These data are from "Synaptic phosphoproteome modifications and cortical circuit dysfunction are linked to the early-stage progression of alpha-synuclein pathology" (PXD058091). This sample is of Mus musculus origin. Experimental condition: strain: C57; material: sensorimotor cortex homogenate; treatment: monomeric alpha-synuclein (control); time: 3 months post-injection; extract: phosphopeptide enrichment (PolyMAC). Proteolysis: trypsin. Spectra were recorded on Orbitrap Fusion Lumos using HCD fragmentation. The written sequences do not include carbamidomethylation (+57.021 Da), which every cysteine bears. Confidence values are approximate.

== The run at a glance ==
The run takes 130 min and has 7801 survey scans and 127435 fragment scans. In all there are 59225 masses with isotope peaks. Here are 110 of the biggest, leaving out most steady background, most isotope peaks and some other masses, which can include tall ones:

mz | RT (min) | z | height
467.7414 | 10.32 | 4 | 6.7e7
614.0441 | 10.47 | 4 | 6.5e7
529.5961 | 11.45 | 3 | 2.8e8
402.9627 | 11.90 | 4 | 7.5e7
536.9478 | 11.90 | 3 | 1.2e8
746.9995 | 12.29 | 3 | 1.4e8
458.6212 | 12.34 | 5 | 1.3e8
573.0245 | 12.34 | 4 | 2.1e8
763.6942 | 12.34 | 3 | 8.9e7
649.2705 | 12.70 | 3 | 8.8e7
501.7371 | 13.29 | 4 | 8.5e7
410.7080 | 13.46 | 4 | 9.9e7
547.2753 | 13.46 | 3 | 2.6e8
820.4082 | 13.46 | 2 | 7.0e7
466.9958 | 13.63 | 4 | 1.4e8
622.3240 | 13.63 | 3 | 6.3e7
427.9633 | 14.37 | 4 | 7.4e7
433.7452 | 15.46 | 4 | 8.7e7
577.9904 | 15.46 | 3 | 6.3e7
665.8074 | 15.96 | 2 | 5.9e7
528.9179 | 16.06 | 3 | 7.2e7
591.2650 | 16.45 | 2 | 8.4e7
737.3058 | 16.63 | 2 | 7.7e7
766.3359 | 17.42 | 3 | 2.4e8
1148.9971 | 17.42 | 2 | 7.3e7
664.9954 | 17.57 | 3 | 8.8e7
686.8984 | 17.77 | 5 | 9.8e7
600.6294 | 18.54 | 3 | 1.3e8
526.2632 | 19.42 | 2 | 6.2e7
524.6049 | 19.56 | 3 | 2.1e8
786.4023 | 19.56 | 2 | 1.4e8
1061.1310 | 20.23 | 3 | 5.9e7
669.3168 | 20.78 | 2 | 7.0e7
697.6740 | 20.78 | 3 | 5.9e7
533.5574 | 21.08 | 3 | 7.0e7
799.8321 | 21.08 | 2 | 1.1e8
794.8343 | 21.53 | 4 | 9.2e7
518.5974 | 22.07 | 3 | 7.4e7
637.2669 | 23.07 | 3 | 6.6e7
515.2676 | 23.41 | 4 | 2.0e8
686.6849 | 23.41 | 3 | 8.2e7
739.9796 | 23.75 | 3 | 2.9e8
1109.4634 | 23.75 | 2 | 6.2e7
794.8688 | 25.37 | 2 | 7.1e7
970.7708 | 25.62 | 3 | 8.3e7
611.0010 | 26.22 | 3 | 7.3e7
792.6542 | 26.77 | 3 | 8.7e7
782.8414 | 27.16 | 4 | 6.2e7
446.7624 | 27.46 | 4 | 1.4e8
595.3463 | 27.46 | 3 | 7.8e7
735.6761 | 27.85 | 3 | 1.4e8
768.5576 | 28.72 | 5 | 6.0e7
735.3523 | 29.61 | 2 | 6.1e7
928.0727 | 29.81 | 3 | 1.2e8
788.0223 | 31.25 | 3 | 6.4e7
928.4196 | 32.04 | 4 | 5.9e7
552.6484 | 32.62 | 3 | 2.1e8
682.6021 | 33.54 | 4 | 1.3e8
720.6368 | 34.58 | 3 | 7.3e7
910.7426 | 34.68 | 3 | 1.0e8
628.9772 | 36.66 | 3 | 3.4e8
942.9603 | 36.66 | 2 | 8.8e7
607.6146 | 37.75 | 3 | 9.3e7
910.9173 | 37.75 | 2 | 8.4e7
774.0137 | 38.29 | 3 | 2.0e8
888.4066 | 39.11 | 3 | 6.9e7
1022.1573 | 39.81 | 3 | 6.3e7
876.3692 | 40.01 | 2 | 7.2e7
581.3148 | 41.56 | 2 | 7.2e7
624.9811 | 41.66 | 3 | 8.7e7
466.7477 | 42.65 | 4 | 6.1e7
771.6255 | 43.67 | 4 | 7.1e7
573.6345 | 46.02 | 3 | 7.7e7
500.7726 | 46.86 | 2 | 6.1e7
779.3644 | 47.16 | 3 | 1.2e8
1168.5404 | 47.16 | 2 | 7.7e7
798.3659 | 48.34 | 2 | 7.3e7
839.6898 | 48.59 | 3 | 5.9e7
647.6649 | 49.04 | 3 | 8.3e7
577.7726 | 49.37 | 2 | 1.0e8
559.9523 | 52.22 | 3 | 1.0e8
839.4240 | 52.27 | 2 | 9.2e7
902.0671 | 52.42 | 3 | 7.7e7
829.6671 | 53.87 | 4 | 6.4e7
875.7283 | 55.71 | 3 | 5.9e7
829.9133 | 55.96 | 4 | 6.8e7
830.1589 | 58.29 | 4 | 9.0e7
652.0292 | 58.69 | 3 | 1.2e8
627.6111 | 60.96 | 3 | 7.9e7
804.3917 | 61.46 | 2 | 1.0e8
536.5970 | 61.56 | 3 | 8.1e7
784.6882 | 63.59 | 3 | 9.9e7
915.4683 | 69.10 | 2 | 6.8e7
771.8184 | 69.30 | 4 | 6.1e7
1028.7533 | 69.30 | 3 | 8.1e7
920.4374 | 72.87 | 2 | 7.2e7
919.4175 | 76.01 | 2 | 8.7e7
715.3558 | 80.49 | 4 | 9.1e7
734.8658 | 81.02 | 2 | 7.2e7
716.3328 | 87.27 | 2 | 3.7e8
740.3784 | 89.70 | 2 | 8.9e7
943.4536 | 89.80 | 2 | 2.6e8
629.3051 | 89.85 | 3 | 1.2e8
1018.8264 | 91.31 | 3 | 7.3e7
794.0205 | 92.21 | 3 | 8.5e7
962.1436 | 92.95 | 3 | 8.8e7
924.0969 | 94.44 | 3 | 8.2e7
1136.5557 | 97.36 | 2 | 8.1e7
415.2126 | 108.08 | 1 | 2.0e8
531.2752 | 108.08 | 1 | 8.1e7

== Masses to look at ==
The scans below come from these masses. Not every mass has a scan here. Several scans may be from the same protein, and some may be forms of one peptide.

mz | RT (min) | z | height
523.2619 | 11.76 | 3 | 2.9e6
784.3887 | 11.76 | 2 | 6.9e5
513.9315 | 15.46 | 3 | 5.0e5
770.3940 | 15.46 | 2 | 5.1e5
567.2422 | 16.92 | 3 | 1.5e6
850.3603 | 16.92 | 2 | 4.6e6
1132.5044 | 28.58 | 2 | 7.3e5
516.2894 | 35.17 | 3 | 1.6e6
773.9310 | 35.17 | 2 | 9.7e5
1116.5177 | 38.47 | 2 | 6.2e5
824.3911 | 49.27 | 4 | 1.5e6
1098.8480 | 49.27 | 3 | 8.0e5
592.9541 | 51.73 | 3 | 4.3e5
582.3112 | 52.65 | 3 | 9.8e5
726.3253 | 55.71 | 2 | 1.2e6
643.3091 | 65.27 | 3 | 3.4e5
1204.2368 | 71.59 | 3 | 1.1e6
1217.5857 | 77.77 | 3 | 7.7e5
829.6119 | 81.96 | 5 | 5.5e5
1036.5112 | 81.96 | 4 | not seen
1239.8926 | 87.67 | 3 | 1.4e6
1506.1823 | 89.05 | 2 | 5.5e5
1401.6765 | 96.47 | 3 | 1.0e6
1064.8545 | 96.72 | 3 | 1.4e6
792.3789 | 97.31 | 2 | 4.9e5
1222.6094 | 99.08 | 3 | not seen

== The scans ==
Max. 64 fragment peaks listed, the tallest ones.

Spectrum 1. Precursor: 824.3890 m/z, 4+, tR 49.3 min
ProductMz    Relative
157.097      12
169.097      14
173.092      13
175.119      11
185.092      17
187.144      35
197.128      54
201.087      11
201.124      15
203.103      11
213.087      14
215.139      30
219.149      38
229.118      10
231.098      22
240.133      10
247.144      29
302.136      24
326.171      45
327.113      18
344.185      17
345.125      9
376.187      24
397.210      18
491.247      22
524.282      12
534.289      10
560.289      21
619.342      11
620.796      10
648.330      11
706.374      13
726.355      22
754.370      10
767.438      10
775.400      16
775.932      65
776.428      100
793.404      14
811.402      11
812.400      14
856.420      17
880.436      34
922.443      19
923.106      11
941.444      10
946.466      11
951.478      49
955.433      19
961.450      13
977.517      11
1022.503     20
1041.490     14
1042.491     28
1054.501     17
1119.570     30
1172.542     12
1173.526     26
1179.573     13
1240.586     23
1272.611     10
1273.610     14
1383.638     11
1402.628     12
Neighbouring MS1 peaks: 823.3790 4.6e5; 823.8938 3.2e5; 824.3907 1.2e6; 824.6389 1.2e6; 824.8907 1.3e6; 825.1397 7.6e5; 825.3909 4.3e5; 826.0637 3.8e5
Labelled peaks: 491.247: y4, 619.342: y5 +K, 706.374: y6 +S, 793.404: y7 +S, 397.210: y7²⁺, 880.436: y8 +S, 951.478: y9 +A, 1022.503: y10 +A, 1119.570: y11 +P, 560.289: y11²⁺, 215.139: b2 +LT, 344.185: b3 +E, 1172.542: b23²⁺, 1402.628: b28²⁺, 775.400: y7-H2O, 1383.638: y27-NH3²⁺, 197.128: b2-H2O, 326.171: b3-H2O, 754.370: b15-H3PO4²⁺, 187.144: a2, 240.133: int(PAA), 302.136: int(TEA)
Best match: LTEAPS[+79.9663]CSVSISHVGPIADSSPAASSSKSQEK [very weak]; or LTEAPSCS[+79.9663]VSISHVGPIADSSPAASSSKSQEK [very weak]; or LTEAPSCSVS[+79.9663]ISHVGPIADSSPAASSSKSQEK [very weak]; or LTEAPSCSVSIS[+79.9663]HVGPIADSSPAASSSKSQEK [very weak]
Further peaks fit a co-eluting peptide: FVEVMTEYNATQSK/2 at m/z 823.89, with 247.144: b2, 376.187: b3, 534.289: y5, 648.330: y6, 811.402: y7, 1041.490: y9

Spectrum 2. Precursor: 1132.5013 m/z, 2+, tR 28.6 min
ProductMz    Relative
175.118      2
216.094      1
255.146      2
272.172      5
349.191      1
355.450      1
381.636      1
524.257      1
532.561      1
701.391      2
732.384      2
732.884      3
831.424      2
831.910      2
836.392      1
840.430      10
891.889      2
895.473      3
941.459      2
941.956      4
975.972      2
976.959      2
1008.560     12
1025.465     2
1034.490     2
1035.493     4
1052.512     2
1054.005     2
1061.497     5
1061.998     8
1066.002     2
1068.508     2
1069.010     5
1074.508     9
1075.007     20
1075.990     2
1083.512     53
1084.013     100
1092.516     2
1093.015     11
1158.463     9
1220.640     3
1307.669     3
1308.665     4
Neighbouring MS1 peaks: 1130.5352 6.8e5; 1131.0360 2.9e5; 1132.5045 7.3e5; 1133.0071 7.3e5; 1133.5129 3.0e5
Labelled peaks: 175.118: y1 +R, 272.172: y2 +P, 701.391: y6, 895.473: y8 +GH, 1008.560: y9 +L, 1220.640: y11 +PD, 1307.669: y12 +S, 732.384: y13²⁺ +R, 840.430: y15²⁺ +SE, 941.459: y17²⁺ +SD, 216.094: b2 +TN, 255.146: y2-NH3, 831.424: y15-H2O²⁺, 831.910: y15-NH3²⁺, 975.972: y18-H3PO4²⁺, 1158.463: b11-H3PO4, 1083.512: prec-H3PO4²⁺, 732.884: y13²⁺ isotope, 941.956: y17²⁺ isotope, 1084.013: prec-H3PO4²⁺ isotope, 1308.665: y12 isotope
Best match: TNS[+79.9663]SDSERSPDLGHSTQIPR [moderate]; or TNSS[+79.9663]DSERSPDLGHSTQIPR [very weak]; or T[+79.9663]NSSDSERSPDLGHSTQIPR [very weak]

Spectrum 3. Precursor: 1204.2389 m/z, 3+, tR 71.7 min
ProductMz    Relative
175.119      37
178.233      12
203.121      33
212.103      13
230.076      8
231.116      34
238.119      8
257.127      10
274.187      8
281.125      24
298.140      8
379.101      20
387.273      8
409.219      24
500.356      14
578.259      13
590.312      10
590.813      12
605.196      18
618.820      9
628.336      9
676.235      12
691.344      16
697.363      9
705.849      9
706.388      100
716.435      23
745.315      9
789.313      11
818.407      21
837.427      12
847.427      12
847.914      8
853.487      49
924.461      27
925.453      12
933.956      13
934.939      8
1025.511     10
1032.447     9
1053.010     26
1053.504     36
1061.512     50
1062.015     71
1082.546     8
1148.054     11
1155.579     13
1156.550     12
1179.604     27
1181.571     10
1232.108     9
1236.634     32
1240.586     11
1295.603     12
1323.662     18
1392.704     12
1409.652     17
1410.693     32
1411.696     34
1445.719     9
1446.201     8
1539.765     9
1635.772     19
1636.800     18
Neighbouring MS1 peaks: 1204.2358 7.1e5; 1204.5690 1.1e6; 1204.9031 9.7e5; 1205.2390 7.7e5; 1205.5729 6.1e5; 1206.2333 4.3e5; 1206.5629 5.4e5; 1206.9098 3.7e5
Labelled peaks: 175.119: y1 +R, 274.187: y2 +V, 387.273: y3 +I, 500.356: y4 +L, 716.435: y6 +SE, 853.487: y7 +H, 1082.546: y10 +GGD, 1179.604: y11 +P, 590.312: y11²⁺, 1236.634: y12 +G, 618.820: y12²⁺, 1323.662: y13 +S, 1410.693: y14 +S, 705.849: y14²⁺, 818.407: y17²⁺ +PGA, 933.956: y20²⁺ +SSG, 1061.512: y23²⁺ +PGT, 231.116: b2 +VM, 1053.010: y23-NH3²⁺, 203.121: a2, 212.103: int(PN), 230.076: int(GGD), 298.140: int(PEA), 379.101: int(PNS[+79.9663]), 605.196: int(PNS[+79.9663]PE), 676.235: int(PNS[+79.9663]PEA), 590.813: y11²⁺ isotope, 1053.504: y23-NH3²⁺ isotope, 1062.015: y23²⁺ isotope, 1411.696: y14 isotope
Best match: VMLPNS[+79.9663]PEALGQATPGTSSGPGASSGPGGDHSELIVR [moderate]; or VMLPNSPEALGQAT[+79.9663]PGTSSGPGASSGPGGDHSELIVR [very weak]

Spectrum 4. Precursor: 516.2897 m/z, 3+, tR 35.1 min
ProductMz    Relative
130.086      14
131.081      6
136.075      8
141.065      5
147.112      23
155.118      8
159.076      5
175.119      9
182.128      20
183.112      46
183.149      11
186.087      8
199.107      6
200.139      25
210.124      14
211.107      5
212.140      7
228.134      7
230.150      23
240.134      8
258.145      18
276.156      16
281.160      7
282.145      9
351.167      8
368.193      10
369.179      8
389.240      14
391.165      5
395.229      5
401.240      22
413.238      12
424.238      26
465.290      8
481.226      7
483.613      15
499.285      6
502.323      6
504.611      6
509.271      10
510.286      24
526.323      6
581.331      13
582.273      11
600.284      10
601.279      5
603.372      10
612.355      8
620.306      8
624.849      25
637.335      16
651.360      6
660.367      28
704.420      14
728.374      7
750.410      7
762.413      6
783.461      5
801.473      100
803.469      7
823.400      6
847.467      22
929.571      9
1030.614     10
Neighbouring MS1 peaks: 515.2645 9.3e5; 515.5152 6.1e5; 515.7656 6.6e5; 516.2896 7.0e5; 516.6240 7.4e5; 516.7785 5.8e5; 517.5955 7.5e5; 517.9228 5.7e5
Labelled peaks: 147.112: y1 +K, 276.156: y2 +E, 389.240: y3 +I, 502.323: y4 +I, 603.372: y5 +T, 704.420: y6 +T, 801.473: y7 +P, 401.240: y7²⁺, 929.571: y8 +K, 465.290: y8²⁺, 1030.614: y9 +T, 581.331: y10²⁺ +M, 624.849: y11²⁺ +S, 660.367: y12²⁺ +A, 228.134: b2 +QV, 130.086: y1-NH3, 258.145: y2-H2O, 783.461: y7-H2O, 651.360: y12-H2O²⁺, 210.124: b2-H2O, 211.107: b2-NH3, 281.160: b3-H2O, 282.145: b3-NH3, 368.193: b4-H2O, 369.179: b4-NH3, 600.284: b6-H2O, 728.374: b7-H2O, 200.139: a2, 510.286: prec-H2O³⁺, 131.081: int(AS-CO), 141.065: int(AS-H2O), 159.076: int(AS), 199.107: int(PT), 212.140: int(TK-H2O), 230.150: int(TK), 391.165: int(ASMT), 413.238: int(PTTI), 526.323: int(PTTII)
Best match: QVASMTKPTTIIEK [very strong]

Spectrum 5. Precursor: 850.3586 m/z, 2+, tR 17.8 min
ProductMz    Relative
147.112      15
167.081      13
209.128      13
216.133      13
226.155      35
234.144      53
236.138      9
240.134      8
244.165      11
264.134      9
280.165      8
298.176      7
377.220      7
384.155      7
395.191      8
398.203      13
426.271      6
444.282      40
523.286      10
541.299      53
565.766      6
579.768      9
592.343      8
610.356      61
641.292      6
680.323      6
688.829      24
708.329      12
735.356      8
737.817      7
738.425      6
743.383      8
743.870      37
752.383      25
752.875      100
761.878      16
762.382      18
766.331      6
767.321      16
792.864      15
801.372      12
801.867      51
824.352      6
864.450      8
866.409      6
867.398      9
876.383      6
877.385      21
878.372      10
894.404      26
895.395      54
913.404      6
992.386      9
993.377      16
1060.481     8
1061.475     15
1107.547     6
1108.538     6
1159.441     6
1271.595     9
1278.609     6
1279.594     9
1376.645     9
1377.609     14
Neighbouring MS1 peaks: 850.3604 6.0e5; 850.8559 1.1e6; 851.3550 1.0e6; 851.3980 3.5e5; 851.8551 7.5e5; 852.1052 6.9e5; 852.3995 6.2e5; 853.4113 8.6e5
Labelled peaks: 147.112: y1 +K, 234.144: y2 +S, 444.282: y4 +PL, 708.329: y6 +PS[+79.9663], 226.155: b2 +KP, 992.386: b10, 216.133: y2-H2O, 426.271: y4-H2O, 610.356: y6-H3PO4, 738.425: y8-H3PO4, 209.128: b2-NH3, 894.404: b10-H3PO4, 801.372: prec-H3PO4²⁺, 280.165: int(PLS-H2O), 298.176: int(PLS)
Best match: KPGNNEGS[+79.9663]GAPS[+79.9663]PLSK [strong]

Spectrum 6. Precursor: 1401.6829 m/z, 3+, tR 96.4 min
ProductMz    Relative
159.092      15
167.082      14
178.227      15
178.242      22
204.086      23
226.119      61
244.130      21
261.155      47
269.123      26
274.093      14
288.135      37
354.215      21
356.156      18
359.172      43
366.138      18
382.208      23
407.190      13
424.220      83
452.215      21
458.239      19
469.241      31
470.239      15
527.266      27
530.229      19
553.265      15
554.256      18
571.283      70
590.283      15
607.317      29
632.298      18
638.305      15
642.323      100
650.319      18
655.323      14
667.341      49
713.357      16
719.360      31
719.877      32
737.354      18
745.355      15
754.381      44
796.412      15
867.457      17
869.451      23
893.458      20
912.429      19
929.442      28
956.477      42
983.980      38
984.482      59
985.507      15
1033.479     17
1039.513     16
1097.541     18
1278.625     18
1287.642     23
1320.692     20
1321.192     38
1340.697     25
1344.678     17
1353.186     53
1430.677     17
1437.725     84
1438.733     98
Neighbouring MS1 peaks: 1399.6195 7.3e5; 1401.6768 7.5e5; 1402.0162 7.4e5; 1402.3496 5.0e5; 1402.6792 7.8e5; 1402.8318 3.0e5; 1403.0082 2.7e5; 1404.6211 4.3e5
Labelled peaks: 261.155: y2 +NK, 424.220: y3 +Y, 571.283: y4 +F, 642.323: y5 +A, 869.451: y7 +NI, 956.477: y8 +S, 1340.697: y12, 1437.725: y13 +P, 719.360: y13²⁺, 288.135: b2 +TW, 359.172: b3 +A, 458.239: b4 +V, 632.298: b6 +SS, 244.130: y2-NH3, 407.190: y3-NH3, 554.256: y4-NH3, 470.239: y8-NH3²⁺, 983.980: y18-H3PO4²⁺, 527.266: b5-H2O, 713.357: b7-H2O, 929.442: b9-H2O, 226.119: int(PQ), 269.123: int(PGN), 356.156: int(SPGN), 382.208: int(PGNL), 452.215: int(PQPE), 607.317: int(PGNLPQ), 159.092: Imm-W, 984.482: y18-H3PO4²⁺ isotope, 1438.733: y13 isotope
Best match: TWAVSSVDTVLSPTSPGNLPQPESFS[+79.9663]PPSSISNIAFYNK picked at isotope +1 [very weak]; or TWAVSSVDTVLS[+79.9663]PTSPGNLPQPESFSPPSSISNIAFYNK picked at isotope +1 [very weak]; or TWAVSSVDTVLSPTSPGNLPQPES[+79.9663]FSPPSSISNIAFYNK picked at isotope +1 [very weak]; or TWAVSSVDT[+79.9663]VLSPTSPGNLPQPESFSPPSSISNIAFYNK picked at isotope +1 [very weak]

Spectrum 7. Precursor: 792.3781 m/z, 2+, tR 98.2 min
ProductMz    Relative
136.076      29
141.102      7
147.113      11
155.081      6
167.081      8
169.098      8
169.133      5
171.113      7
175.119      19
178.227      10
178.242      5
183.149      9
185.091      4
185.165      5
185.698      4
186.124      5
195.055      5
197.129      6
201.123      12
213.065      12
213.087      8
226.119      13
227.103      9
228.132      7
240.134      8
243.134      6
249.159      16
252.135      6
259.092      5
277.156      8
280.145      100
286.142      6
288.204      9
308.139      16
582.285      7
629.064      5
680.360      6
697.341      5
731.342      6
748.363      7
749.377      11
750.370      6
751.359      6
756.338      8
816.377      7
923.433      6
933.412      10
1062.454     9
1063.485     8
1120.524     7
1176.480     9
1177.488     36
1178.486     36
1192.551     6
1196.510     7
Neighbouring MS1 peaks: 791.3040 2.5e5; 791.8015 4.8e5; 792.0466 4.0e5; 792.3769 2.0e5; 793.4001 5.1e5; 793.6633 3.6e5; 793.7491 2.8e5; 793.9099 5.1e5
Labelled peaks: no ion series assigned
Best match: not identified

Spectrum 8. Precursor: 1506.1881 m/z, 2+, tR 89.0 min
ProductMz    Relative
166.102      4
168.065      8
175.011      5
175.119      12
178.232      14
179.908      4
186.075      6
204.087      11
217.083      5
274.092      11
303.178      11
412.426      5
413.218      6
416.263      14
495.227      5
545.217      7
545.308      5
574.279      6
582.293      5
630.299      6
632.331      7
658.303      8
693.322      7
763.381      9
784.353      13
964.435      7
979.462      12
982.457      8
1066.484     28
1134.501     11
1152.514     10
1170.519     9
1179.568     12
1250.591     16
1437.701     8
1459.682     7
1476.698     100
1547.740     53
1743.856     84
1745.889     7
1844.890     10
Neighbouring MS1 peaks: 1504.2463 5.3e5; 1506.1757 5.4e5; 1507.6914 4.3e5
Labelled peaks: 175.119: y1 +R, 303.178: y3 +GA, 416.263: y4 +L, 545.308: y5 +E, 632.331: y6 +S, 763.381: y7 +M, 979.462: y9 +SE, 1066.484: y10 +S, 1179.568: y11 +L, 1250.591: y12 +A, 1476.698: y14 +PE, 1547.740: y15 +A, 1743.856: y17 +PV, 1844.890: y18 +T, 545.217: b6, 658.303: b7 +L, 1459.682: y14-NH3, 784.353: b9-H3PO4, 982.457: b11-H3PO4, 1170.519: b13-H3PO4, 1437.701: b16-H3PO4, 217.083: int(ES)
Best match: AEAESGLGS[+79.9663]PTSTPVAPEALSSEMSELGAR [moderate]; or AEAESGLGSPTS[+79.9663]TPVAPEALSSEMSELGAR [very weak]; or AEAESGLGSPTST[+79.9663]PVAPEALSSEMSELGAR [very weak]; or AEAESGLGSPT[+79.9663]STPVAPEALSSEMSELGAR [very weak]

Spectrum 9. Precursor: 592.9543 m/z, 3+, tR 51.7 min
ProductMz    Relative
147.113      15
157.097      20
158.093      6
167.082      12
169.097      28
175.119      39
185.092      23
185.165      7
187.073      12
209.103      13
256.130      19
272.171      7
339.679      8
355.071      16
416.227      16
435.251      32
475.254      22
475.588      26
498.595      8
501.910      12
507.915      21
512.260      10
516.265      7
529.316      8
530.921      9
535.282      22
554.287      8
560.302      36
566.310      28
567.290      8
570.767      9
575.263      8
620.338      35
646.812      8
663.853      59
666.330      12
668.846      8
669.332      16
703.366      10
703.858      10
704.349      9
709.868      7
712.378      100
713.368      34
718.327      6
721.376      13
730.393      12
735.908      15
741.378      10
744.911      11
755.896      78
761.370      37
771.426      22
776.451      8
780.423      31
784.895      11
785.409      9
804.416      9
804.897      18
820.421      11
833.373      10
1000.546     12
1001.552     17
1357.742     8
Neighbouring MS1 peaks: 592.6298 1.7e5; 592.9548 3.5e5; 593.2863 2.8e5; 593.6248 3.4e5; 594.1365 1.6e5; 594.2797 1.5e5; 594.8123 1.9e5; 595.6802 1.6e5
Labelled peaks: 175.119: y1 +R, 416.227: y4 +PGS, 529.316: y5 +L, 435.251: y8²⁺ +PSR, 669.332: y12²⁺, 761.370: y14²⁺ +PS, 507.915: y14³⁺, 804.897: y15²⁺ +S, 169.097: b2 +AP, 256.130: b3 +S, 158.093: y1-NH3, 535.282: y10-H3PO4²⁺, 575.263: y10-H2O²⁺, 620.338: y12-H3PO4²⁺, 663.853: y13-H3PO4²⁺, 712.378: y14-H3PO4²⁺, 755.896: y15-H3PO4²⁺, 804.416: y16-H3PO4²⁺, 560.302: prec-H3PO4³⁺, 157.097: int(PS-CO), 167.082: int(PS-H2O), 185.092: int(PS)
Best match: APSPSGLMS[+79.9663]PSRLPGSR [very strong]

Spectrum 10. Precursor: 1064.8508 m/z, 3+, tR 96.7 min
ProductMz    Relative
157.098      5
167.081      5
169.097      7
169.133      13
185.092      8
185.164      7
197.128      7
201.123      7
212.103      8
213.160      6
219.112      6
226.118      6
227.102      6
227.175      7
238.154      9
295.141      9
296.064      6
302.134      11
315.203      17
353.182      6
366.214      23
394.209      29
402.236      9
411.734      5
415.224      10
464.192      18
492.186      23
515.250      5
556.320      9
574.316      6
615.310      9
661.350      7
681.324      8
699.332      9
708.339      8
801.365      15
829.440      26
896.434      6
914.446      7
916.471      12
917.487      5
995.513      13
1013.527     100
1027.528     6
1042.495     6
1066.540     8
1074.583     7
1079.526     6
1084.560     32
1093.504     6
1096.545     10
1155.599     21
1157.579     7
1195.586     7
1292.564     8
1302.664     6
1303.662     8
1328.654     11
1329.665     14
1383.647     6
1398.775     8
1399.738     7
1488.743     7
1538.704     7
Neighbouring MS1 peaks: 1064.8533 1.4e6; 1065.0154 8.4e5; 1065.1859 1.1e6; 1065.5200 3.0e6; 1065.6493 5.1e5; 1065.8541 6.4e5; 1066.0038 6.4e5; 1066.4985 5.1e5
Labelled peaks: 315.203: y3 +PAK, 402.236: y4 +S, 574.316: y6 +TA, 661.350: y7 +S, 829.440: y9 +PA, 415.224: y9²⁺, 916.471: y10 +S, 1013.527: y11 +P, 1084.560: y12 +A, 1155.599: y13 +A, 1302.664: y14 +F, 1488.743: y16 +DA, 296.064: b3 +GAS[+79.9663], 492.186: b5 +PV, 201.123: y2-NH3, 995.513: y11-H2O, 1066.540: y12-H2O, 295.141: b4-H3PO4, 394.209: b5-H3PO4, 1079.526: b12-H3PO4, 464.192: a5, 157.098: int(PS-CO), 167.081: int(PS-H2O), 169.097: int(AP), 169.133: int(PV-CO), 185.092: int(PS), 197.128: int(PV), 219.112: int(AF), 227.102: int(PE), 227.175: int(LL), 302.134: int(SVD), 353.182: int(APSP), 1303.662: y14 isotope
Best match: GAS[+79.9663]PVPESSLTADLLSVDAFAAPSPASTASPAK [very strong]

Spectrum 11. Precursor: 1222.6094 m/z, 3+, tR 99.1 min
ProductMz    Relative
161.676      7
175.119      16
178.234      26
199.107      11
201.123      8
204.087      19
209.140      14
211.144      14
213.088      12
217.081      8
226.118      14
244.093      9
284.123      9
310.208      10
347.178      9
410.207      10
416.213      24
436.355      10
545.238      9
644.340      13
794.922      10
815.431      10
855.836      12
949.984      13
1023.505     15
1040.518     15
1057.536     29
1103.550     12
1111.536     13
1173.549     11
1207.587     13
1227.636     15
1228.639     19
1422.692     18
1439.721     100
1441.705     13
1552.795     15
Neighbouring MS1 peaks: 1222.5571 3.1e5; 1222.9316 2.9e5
Labelled peaks: 175.119: y1 +R, 815.431: y7, 1057.536: y9 +NQ, 1227.636: y11 +AV, 1439.721: y13 +PD, 1552.795: y14 +L, 201.123: b2 +SL, 1040.518: y9-NH3, 1422.692: y13-NH3, 284.123: int(PDA), 1228.639: y11 isotope
Best match: SLS[+79.9663]GTLTELDDKLSSGLTSGALPDAVNQQLEAAQR [very weak]; or SLSGTLTELDDKLSSGLTS[+79.9663]GALPDAVNQQLEAAQR [very weak]; or SLSGTLTELDDKLS[+79.9663]SGLTSGALPDAVNQQLEAAQR [very weak]; or SLSGTLTELDDKLSS[+79.9663]GLTSGALPDAVNQQLEAAQR [very weak]

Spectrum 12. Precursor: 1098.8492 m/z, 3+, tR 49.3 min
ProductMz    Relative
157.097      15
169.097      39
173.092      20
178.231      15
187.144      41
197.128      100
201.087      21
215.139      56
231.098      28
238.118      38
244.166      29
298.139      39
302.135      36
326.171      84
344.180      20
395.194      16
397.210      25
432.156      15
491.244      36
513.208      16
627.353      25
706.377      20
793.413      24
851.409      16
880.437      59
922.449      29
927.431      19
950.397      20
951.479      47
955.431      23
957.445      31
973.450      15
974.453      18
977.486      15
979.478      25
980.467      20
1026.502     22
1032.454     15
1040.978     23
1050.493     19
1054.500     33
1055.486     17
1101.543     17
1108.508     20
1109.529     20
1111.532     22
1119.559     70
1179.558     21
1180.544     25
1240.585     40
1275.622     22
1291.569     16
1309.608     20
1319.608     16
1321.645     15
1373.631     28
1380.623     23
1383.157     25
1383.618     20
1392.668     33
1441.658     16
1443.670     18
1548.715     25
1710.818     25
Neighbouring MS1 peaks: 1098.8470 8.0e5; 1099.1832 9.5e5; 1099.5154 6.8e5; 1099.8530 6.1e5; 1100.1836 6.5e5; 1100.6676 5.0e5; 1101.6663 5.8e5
Labelled peaks: 491.244: y4, 706.377: y6 +SK, 793.413: y7 +S, 397.210: y7²⁺, 880.437: y8 +S, 951.479: y9 +A, 1119.559: y11 +PA, 215.139: b2 +LT, 344.180: b3 +E, 1032.454: b10, 1101.543: y11-H2O, 1275.622: y13-H3PO4, 1026.502: y21-H3PO4²⁺, 1383.618: y27-NH3²⁺, 197.128: b2-H2O, 326.171: b3-H2O, 927.431: b9-H2O, 187.144: a2, 298.139: int(EAP), 302.135: int(TEA), 432.156: int(PSCS)
Best match: LTEAPSCSVSISHVGPIADSS[+79.9663]PAASSSKSQEK [moderate]; or LTEAPSCSVSISHVGPIADS[+79.9663]SPAASSSKSQEK [very weak]

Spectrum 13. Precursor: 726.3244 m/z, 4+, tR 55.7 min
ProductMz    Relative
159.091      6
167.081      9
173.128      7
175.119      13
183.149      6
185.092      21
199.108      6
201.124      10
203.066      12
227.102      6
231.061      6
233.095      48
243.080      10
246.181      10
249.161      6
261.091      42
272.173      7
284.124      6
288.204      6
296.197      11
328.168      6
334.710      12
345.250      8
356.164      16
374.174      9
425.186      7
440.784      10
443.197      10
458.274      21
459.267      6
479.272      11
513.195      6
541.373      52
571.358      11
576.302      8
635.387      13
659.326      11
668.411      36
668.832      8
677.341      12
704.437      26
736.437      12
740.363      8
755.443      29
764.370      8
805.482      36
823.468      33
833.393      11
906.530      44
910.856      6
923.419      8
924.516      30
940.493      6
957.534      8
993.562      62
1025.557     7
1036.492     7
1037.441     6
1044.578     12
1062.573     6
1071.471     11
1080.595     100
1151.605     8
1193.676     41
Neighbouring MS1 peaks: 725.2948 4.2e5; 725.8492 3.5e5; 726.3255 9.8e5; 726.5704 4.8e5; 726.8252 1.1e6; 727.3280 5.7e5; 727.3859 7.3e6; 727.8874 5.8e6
Labelled peaks: 175.119: y1 +R, 272.173: y2 +P, 458.274: y4 +SV, 571.358: y5 +L, 668.411: y6 +P, 334.710: y6²⁺, 755.443: y7 +S, 231.061: b2 +DD, 910.856: b16-H3PO4²⁺, 203.066: a2
Best match: DDDSDVHS[+79.9663]PRYSFSDDTKSPLSVPR [weak]; or DDDS[+79.9663]DVHSPRYSFSDDTKSPLSVPR [very weak]; or DDDSDVHSPRYSFS[+79.9663]DDTKSPLSVPR [very weak]; or DDDSDVHSPRYS[+79.9663]FSDDTKSPLSVPR [very weak]

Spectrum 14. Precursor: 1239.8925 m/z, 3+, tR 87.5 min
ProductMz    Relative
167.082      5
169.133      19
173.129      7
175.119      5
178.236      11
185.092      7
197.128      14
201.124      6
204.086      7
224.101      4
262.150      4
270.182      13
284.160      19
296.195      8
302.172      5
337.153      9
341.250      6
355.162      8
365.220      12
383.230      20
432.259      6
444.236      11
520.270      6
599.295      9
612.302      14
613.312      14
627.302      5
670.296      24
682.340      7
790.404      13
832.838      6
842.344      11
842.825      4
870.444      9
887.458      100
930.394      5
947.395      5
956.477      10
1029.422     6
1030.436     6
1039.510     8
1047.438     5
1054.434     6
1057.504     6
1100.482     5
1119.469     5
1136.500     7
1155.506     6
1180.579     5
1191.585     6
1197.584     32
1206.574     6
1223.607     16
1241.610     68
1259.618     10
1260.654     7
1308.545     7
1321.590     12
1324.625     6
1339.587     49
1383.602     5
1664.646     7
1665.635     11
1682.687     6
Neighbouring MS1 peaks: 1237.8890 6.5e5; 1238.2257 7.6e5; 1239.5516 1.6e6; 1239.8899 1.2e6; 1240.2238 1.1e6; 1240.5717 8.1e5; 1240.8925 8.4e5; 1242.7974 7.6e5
Labelled peaks: 175.119: y1 +R, 262.150: y2 +S, 432.259: y4 +GL, 790.404: y8, 887.458: y9 +P, 444.236: y9²⁺, 1155.506: y11 +TS[+79.9663], 1339.587: y13 +PS, 670.296: y13²⁺, 270.182: b3 +VGL, 613.312: b6 +VED, 1136.500: b11, 1308.545: b13 +GD, 870.444: y9-NH3, 956.477: y10-H3PO4, 1241.610: y13-H3PO4, 1321.590: y13-H2O, 682.340: b7-H3PO4, 1047.438: b10-H2O, 1664.646: b17-H2O, 167.082: int(PS-H2O), 169.133: int(PV-CO), 173.129: int(SL-CO), 185.092: int(PS), 197.128: int(PV), 201.124: int(SL), 284.160: int(SPV), 296.195: int(PVV), 302.172: int(SLT), 383.230: int(SPVV), 1665.635: b17-H2O isotope
Best match: VGLVEDS[+79.9663]PSTAGDGDDSPVVSLTVPSTS[+79.9663]PPSSSGLSR picked at isotope +1 [moderate]; or VGLVEDSPS[+79.9663]TAGDGDDSPVVSLTVPSTS[+79.9663]PPSSSGLSR picked at isotope +1 [very weak]; or VGLVEDSPSTAGDGDDS[+79.9663]PVVSLTVPSTS[+79.9663]PPSSSGLSR picked at isotope +1 [very weak]

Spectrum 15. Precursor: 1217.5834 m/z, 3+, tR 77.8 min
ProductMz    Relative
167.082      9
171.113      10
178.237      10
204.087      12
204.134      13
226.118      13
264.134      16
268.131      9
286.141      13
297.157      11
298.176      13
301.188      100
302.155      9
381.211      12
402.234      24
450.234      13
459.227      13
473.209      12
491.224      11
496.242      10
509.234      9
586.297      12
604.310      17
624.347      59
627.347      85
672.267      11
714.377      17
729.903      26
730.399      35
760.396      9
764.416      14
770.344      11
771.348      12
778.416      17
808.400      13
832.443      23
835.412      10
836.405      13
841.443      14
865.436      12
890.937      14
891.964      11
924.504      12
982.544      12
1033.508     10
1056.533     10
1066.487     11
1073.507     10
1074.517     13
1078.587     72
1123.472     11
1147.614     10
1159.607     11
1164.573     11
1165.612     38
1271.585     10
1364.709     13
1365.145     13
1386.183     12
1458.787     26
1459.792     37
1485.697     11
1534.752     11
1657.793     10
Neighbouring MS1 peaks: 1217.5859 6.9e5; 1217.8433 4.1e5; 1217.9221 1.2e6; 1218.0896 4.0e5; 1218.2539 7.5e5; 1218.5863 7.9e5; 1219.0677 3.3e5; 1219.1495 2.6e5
Labelled peaks: 204.134: y2 +GK, 301.188: y3 +P, 402.234: y4 +T, 627.347: y7 +PGA, 714.377: y8 +S, 924.504: y10 +PL, 1078.587: y12 +PG, 1165.612: y13 +S, 1458.787: y16 +PPV, 729.903: y16²⁺, 302.155: b3 +AMV, 1073.507: b11, 1485.697: b15, 1147.614: y13-H2O, 764.416: y17-H3PO4²⁺, 841.443: y19-H3PO4²⁺, 891.964: y20-H3PO4²⁺, 1074.517: y23-H2O²⁺, 672.267: b7-NH3, 770.344: b8-H2O, 171.113: int(VA), 226.118: int(PGA), 286.141: int(VAD), 298.176: int(PVT), 381.211: int(PPVS), 730.399: y16²⁺ isotope, 1459.792: y16 isotope
Best match: AMVADNSVGDIESPVTPSTPGS[+79.9663]PPVSPGPLSPGATPGK [moderate]; or AMVADNSVGDIESPVTPST[+79.9663]PGSPPVSPGPLSPGATPGK [very weak]

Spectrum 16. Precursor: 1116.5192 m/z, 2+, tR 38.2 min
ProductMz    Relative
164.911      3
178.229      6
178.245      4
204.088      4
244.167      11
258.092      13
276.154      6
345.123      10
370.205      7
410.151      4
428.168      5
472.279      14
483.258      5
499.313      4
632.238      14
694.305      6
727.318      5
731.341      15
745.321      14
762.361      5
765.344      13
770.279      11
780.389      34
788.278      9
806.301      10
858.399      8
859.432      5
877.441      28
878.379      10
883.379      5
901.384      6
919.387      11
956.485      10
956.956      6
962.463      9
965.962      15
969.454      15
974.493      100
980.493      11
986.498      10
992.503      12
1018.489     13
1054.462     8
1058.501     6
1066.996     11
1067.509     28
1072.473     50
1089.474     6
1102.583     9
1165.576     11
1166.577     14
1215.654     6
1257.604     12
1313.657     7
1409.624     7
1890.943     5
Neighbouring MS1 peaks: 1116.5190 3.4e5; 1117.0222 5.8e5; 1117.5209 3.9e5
Labelled peaks: 244.167: y2 +PK, 878.379: y8, 1072.473: y10 +PP, 1313.657: y12 +LK, 806.301: b8, 919.387: b9 +I, 1257.604: b12 +LKP, 370.205: y4-H3PO4, 780.389: y8-H3PO4, 877.441: y9-H3PO4, 974.493: y10-H3PO4, 1054.462: y10-H2O, 1102.583: y11-H3PO4, 980.493: y19-H3PO4²⁺, 901.384: b9-H2O, 258.092: int(PC), 345.123: int(SPC), 632.238: int(PCSTGE)
Best match: SSPCSTGEILKPPPPSEGS[+79.9663]PK [moderate]; or SSPCSTGEILKPPPPS[+79.9663]EGSPK [very weak]

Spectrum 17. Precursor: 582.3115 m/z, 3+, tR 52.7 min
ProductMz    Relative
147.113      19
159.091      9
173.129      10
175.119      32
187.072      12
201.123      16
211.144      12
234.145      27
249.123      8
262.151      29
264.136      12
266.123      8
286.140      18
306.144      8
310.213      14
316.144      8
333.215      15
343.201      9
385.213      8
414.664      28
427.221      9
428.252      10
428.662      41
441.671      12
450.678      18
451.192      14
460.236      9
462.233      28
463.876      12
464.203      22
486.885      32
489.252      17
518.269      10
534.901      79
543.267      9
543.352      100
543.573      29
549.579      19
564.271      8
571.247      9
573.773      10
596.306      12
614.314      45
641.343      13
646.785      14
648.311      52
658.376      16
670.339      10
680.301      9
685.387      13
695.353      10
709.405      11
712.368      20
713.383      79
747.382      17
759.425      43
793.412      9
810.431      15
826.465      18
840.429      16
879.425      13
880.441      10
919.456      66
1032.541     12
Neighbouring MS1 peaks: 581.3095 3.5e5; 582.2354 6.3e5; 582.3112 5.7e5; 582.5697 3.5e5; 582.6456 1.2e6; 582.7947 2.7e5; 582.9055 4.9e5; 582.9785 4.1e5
Labelled peaks: 147.113: y1 +K, 234.145: y2 +S, 333.215: y3 +V, 543.352: y5 +PL, 658.376: y6 +D, 759.425: y7 +T, 919.456: y8 +C, 460.236: y8²⁺, 1032.541: y9 +L, 428.252: b4, 614.314: b6 +GE, 713.383: b7 +V, 826.465: b8 +L, 641.343: y6-NH3, 596.306: b6-H2O, 747.382: b14-H2O²⁺, 685.387: a7, 286.140: int(EVG), 310.213: int(PLV), 427.221: int(TDPL)
Best match: AKEVGEVLCTDPLVSK [very strong]

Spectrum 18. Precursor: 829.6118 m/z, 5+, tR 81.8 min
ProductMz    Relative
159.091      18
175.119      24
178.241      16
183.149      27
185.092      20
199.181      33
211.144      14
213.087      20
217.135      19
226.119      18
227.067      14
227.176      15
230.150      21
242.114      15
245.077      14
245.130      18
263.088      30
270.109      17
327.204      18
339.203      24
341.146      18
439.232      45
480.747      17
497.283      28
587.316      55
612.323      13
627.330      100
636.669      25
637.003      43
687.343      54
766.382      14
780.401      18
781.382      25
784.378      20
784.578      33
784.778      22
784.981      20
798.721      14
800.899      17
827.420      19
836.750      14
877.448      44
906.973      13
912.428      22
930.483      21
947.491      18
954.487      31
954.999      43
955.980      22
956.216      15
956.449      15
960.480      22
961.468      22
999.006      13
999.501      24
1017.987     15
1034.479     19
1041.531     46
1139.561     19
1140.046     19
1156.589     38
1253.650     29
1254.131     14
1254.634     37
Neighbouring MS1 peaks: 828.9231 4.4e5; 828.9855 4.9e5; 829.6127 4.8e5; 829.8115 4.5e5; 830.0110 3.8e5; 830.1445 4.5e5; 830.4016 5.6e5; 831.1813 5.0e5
Labelled peaks: 175.119: y1 +R, 587.316: y5, 930.483: y9, 1156.589: y11 +PE, 1253.650: y12 +P, 627.330: y12²⁺, 800.899: y15²⁺ +SPY, 954.487: y18²⁺ +PPL, 636.669: y18³⁺, 227.176: b2 +LL, 1041.531: y10-H2O, 1139.561: y11-NH3, 199.181: a2, 270.109: int(PDG), 341.146: int(PDGA), 637.003: y18³⁺ isotope
Best match: LLPDGAADGSFYLHS[+79.9663]PEGLSKPPLSPYPPEGASKPLSDR picked at isotope +1 [very weak]; or LLPDGAADGSFY[+79.9663]LHSPEGLSKPPLSPYPPEGASKPLSDR picked at isotope +1 [very weak]; or LLPDGAADGS[+79.9663]FYLHSPEGLSKPPLSPYPPEGASKPLSDR picked at isotope +1 [very weak]; or LLPDGAADGSFYLHSPEGLS[+79.9663]KPPLSPYPPEGASKPLSDR picked at isotope +1 [very weak]

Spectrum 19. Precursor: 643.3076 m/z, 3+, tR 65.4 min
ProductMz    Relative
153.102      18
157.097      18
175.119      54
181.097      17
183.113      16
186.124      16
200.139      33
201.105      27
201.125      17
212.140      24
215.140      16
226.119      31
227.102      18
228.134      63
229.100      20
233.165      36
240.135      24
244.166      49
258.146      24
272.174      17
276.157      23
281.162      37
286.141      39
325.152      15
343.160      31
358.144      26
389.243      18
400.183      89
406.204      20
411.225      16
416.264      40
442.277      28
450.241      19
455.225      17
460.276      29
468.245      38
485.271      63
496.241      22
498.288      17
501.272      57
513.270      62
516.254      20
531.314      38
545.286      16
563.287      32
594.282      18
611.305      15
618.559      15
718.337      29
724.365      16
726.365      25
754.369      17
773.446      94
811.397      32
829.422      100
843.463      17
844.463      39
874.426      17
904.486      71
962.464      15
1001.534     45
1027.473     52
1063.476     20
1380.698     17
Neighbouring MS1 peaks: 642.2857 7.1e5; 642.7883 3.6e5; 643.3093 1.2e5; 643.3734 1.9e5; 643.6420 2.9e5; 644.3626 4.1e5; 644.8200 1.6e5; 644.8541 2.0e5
Labelled peaks: 276.157: y2 +EK, 389.243: y3 +L, 460.276: y4 +A, 531.314: y5 +A, 773.446: y7 +EL, 904.486: y8 +M, 1001.534: y9 +P, 501.272: y9²⁺, 258.146: y2-H2O, 240.135: b3-H3PO4, 286.141: int(TSP), 358.144: int(PME)
Best match: GS[+79.9663]LGKDTTSPMELAALEK [moderate]; or GSLGKDT[+79.9663]TSPMELAALEK [very weak]; or GSLGKDTTS[+79.9663]PMELAALEK [very weak]

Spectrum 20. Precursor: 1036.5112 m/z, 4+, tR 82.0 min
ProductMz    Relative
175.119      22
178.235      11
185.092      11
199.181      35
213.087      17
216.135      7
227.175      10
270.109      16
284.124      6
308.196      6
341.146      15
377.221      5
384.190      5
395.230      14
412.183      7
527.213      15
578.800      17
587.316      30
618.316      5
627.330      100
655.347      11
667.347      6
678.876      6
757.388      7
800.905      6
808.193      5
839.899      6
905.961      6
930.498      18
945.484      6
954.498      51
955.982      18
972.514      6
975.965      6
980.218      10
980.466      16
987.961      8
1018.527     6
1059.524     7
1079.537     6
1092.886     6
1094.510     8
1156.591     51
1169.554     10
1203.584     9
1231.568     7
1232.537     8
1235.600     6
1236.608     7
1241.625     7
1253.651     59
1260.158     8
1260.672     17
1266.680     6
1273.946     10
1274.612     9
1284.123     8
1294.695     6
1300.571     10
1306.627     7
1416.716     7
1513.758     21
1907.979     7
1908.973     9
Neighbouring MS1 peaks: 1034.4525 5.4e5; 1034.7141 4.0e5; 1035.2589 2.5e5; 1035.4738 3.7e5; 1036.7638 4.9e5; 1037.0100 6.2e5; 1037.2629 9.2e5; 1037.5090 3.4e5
Labelled peaks: 175.119: y1 +R, 587.316: y5, 930.498: y9, 1059.524: y10 +E, 1156.591: y11 +P, 578.800: y11²⁺, 1253.651: y12 +P, 627.330: y12²⁺, 1416.716: y13 +Y, 1513.758: y14 +P, 757.388: y14²⁺, 800.905: y15²⁺ +S, 905.961: y17²⁺ +PL, 1907.979: y18 +P, 954.498: y18²⁺, 1018.527: y19²⁺ +K, 1260.158: y24²⁺, 1235.600: y35³⁺, 1273.946: y36³⁺ +D, 227.175: b2 +LL, 1236.608: y12-NH3, 618.316: y12-H2O²⁺, 945.484: y18-H2O²⁺, 1294.695: y25-H3PO4²⁺, 1306.627: b25-H2O²⁺, 199.181: a2, 185.092: int(SP), 213.087: int(PD), 216.135: int(SK), 270.109: int(PDG), 284.124: int(PEG), 308.196: int(PPL), 341.146: int(PDGA), 395.230: int(PPLS), 412.183: int(PDGAA), 527.213: int(PDGAAD), 655.347: int(PPLSPY), 1908.973: y18 isotope
Best match: LLPDGAADGSFYLHS[+79.9663]PEGLSKPPLSPYPPEGASKPLSDR [moderate]; or LLPDGAADGS[+79.9663]FYLHSPEGLSKPPLSPYPPEGASKPLSDR [very weak]; or LLPDGAADGSFY[+79.9663]LHSPEGLSKPPLSPYPPEGASKPLSDR [very weak]

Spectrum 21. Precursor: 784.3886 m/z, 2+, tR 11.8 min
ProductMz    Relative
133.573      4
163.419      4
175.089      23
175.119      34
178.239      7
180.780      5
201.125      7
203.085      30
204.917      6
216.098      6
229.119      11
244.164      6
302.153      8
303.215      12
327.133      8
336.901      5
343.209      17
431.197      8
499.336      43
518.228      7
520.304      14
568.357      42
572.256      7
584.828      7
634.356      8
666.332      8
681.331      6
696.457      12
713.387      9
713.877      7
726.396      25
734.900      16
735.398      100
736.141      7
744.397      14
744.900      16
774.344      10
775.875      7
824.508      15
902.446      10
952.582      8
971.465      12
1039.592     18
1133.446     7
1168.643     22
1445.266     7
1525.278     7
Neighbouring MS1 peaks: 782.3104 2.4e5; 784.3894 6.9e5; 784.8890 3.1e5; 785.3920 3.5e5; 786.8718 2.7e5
Labelled peaks: 175.119: y1 +R, 303.215: y2 +K, 499.336: y4 +PV, 666.332: y5 +S[+79.9663], 203.085: b2 +AM, 302.153: b3 +V, 431.197: b4 +E, 518.228: b5 +S, 774.344: b7 +QQ, 902.446: b8 +K, 568.357: y5-H3PO4, 696.457: y6-H3PO4, 824.508: y7-H3PO4, 1039.592: y9-H3PO4, 520.304: y9-H3PO4²⁺, 1168.643: y10-H3PO4, 584.828: y10-H3PO4²⁺, 634.356: y11-H3PO4²⁺, 971.465: b9-H3PO4, 175.089: a2, 735.398: prec-H3PO4²⁺, 775.875: prec-NH3²⁺, 201.125: int(VE-CO), 216.098: int(SQ), 229.119: int(VE)
Best match: AMVESQQKS[+79.9663]PVKR [very strong]

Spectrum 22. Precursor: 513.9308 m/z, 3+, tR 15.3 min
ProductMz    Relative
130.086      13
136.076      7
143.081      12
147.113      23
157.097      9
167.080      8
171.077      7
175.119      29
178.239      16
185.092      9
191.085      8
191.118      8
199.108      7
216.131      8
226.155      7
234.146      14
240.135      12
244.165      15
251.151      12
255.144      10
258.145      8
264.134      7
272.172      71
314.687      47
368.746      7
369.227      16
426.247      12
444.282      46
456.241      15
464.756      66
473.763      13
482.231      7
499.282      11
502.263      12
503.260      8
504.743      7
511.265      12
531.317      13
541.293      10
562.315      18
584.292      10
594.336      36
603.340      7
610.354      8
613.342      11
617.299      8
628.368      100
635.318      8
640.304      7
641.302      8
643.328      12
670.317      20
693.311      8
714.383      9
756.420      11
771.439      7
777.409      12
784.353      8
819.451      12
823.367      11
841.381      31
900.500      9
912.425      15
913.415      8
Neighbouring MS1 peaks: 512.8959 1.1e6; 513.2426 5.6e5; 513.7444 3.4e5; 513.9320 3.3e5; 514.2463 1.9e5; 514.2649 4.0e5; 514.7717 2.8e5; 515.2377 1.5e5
Relative to scan 5, the neutral mass is about 159.93 Da lighter. Shared peaks include scan 5's b2, y1, y2 and y4.
Labelled peaks: 147.113: y1 +K, 234.146: y2 +S, 444.282: y4 +PL, 531.317: y5 +S, 628.368: y6 +P, 314.687: y6²⁺, 756.420: y8 +GA, 226.155: b2 +KP, 511.265: b5 +GNN, 640.304: b6 +E, 784.353: b8 +GS, 841.381: b9 +G, 912.425: b10 +A, 130.086: y1-NH3, 216.131: y2-H2O, 610.354: y6-H2O, 823.367: b9-H2O
Best match: KPGNNEGSGAPSPLSK [very strong]

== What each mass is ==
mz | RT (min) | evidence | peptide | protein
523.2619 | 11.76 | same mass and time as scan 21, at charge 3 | AMVESQQKS[+79.9663]PVKR | Dst
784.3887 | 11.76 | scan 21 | AMVESQQKS[+79.9663]PVKR | Dst
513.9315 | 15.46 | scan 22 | KPGNNEGSGAPSPLSK | Snap91
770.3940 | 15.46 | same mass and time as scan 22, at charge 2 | KPGNNEGSGAPSPLSK | Snap91
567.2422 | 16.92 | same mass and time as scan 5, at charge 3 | KPGNNEGS[+79.9663]GAPS[+79.9663]PLSK | Snap91
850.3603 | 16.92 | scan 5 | KPGNNEGS[+79.9663]GAPS[+79.9663]PLSK | Snap91
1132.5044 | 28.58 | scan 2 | TNS[+79.9663]SDSERSPDLGHSTQIPR (site uncertain) | Pacs1
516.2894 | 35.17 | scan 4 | QVASMTKPTTIIEK | Fabp3
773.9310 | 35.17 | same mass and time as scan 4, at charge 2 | QVASMTKPTTIIEK | Fabp3
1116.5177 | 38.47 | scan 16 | SSPCSTGEILKPPPPSEGS[+79.9663]PK (site uncertain) | Camsap3
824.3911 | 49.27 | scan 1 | LTEAPS[+79.9663]CSVSISHVGPIADSSPAASSSKSQEK (only a guess) | Phf24, if the peptide is right
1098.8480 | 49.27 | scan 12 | LTEAPSCSVSISHVGPIADSS[+79.9663]PAASSSKSQEK (site uncertain) | Phf24
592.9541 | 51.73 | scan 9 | APSPSGLMS[+79.9663]PSRLPGSR | Camsap3
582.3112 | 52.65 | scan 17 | AKEVGEVLCTDPLVSK | Aldh5a1
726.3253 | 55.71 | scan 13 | DDDSDVHS[+79.9663]PRYSFSDDTKSPLSVPR (only a guess) | Sorbs1, if the peptide is right
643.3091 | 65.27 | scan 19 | GS[+79.9663]LGKDTTSPMELAALEK (site uncertain) | Pacs1
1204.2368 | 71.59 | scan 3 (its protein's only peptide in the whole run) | VMLPNS[+79.9663]PEALGQATPGTSSGPGASSGPGGDHSELIVR (site uncertain) | Eef1d (rests on one peptide)
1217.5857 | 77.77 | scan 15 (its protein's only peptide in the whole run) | AMVADNSVGDIESPVTPSTPGS[+79.9663]PPVSPGPLSPGATPGK (site uncertain) | Rell1 (rests on one peptide)
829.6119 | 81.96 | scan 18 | LLPDGAADGSFYLHS[+79.9663]PEGLSKPPLSPYPPEGASKPLSDR picked at isotope +1 (only a guess) | Camsap3, if the peptide is right
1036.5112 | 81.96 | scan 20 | LLPDGAADGSFYLHS[+79.9663]PEGLSKPPLSPYPPEGASKPLSDR (site uncertain) | Camsap3
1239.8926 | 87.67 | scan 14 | VGLVEDS[+79.9663]PSTAGDGDDSPVVSLTVPSTS[+79.9663]PPSSSGLSR picked at isotope +1 (uncertain) | Pacs1, if the peptide is right
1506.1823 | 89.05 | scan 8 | AEAESGLGS[+79.9663]PTSTPVAPEALSSEMSELGAR (site uncertain) | Camsap3
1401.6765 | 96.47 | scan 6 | TWAVSSVDTVLSPTSPGNLPQPESFS[+79.9663]PPSSISNIAFYNK picked at isotope +1 (site uncertain) | Tanc2
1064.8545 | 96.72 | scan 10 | GAS[+79.9663]PVPESSLTADLLSVDAFAAPSPASTASPAK | Snap91
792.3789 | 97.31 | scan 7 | unassigned | -
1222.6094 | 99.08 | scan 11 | SLS[+79.9663]GTLTELDDKLSSGLTSGALPDAVNQQLEAAQR (only a guess) | Dst, if the peptide is right

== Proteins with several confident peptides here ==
- Scans 2 and 19: 2 peptides of Phosphofurin acidic cluster sorting protein 1 (Pacs1, Q8K212). These scans cover residues 420-437 and 524-543 of its 961 residues. Scan 14 may belong here too.
- Scans 5, 10 and 22: 2 peptides of Clathrin coat assembly protein AP180 (Snap91, Q61548). These scans cover residues 289-304 and 598-630 of its 901 residues.
- Scans 8, 9, 16 and 20: 4 peptides of Calmodulin-regulated spectrin-associated protein 3 (Camsap3, Q80VC9). These scans cover residues 475-513, 530-550, 578-607 and 1075-1091 of its 1252 residues. Scan 18 may belong here too.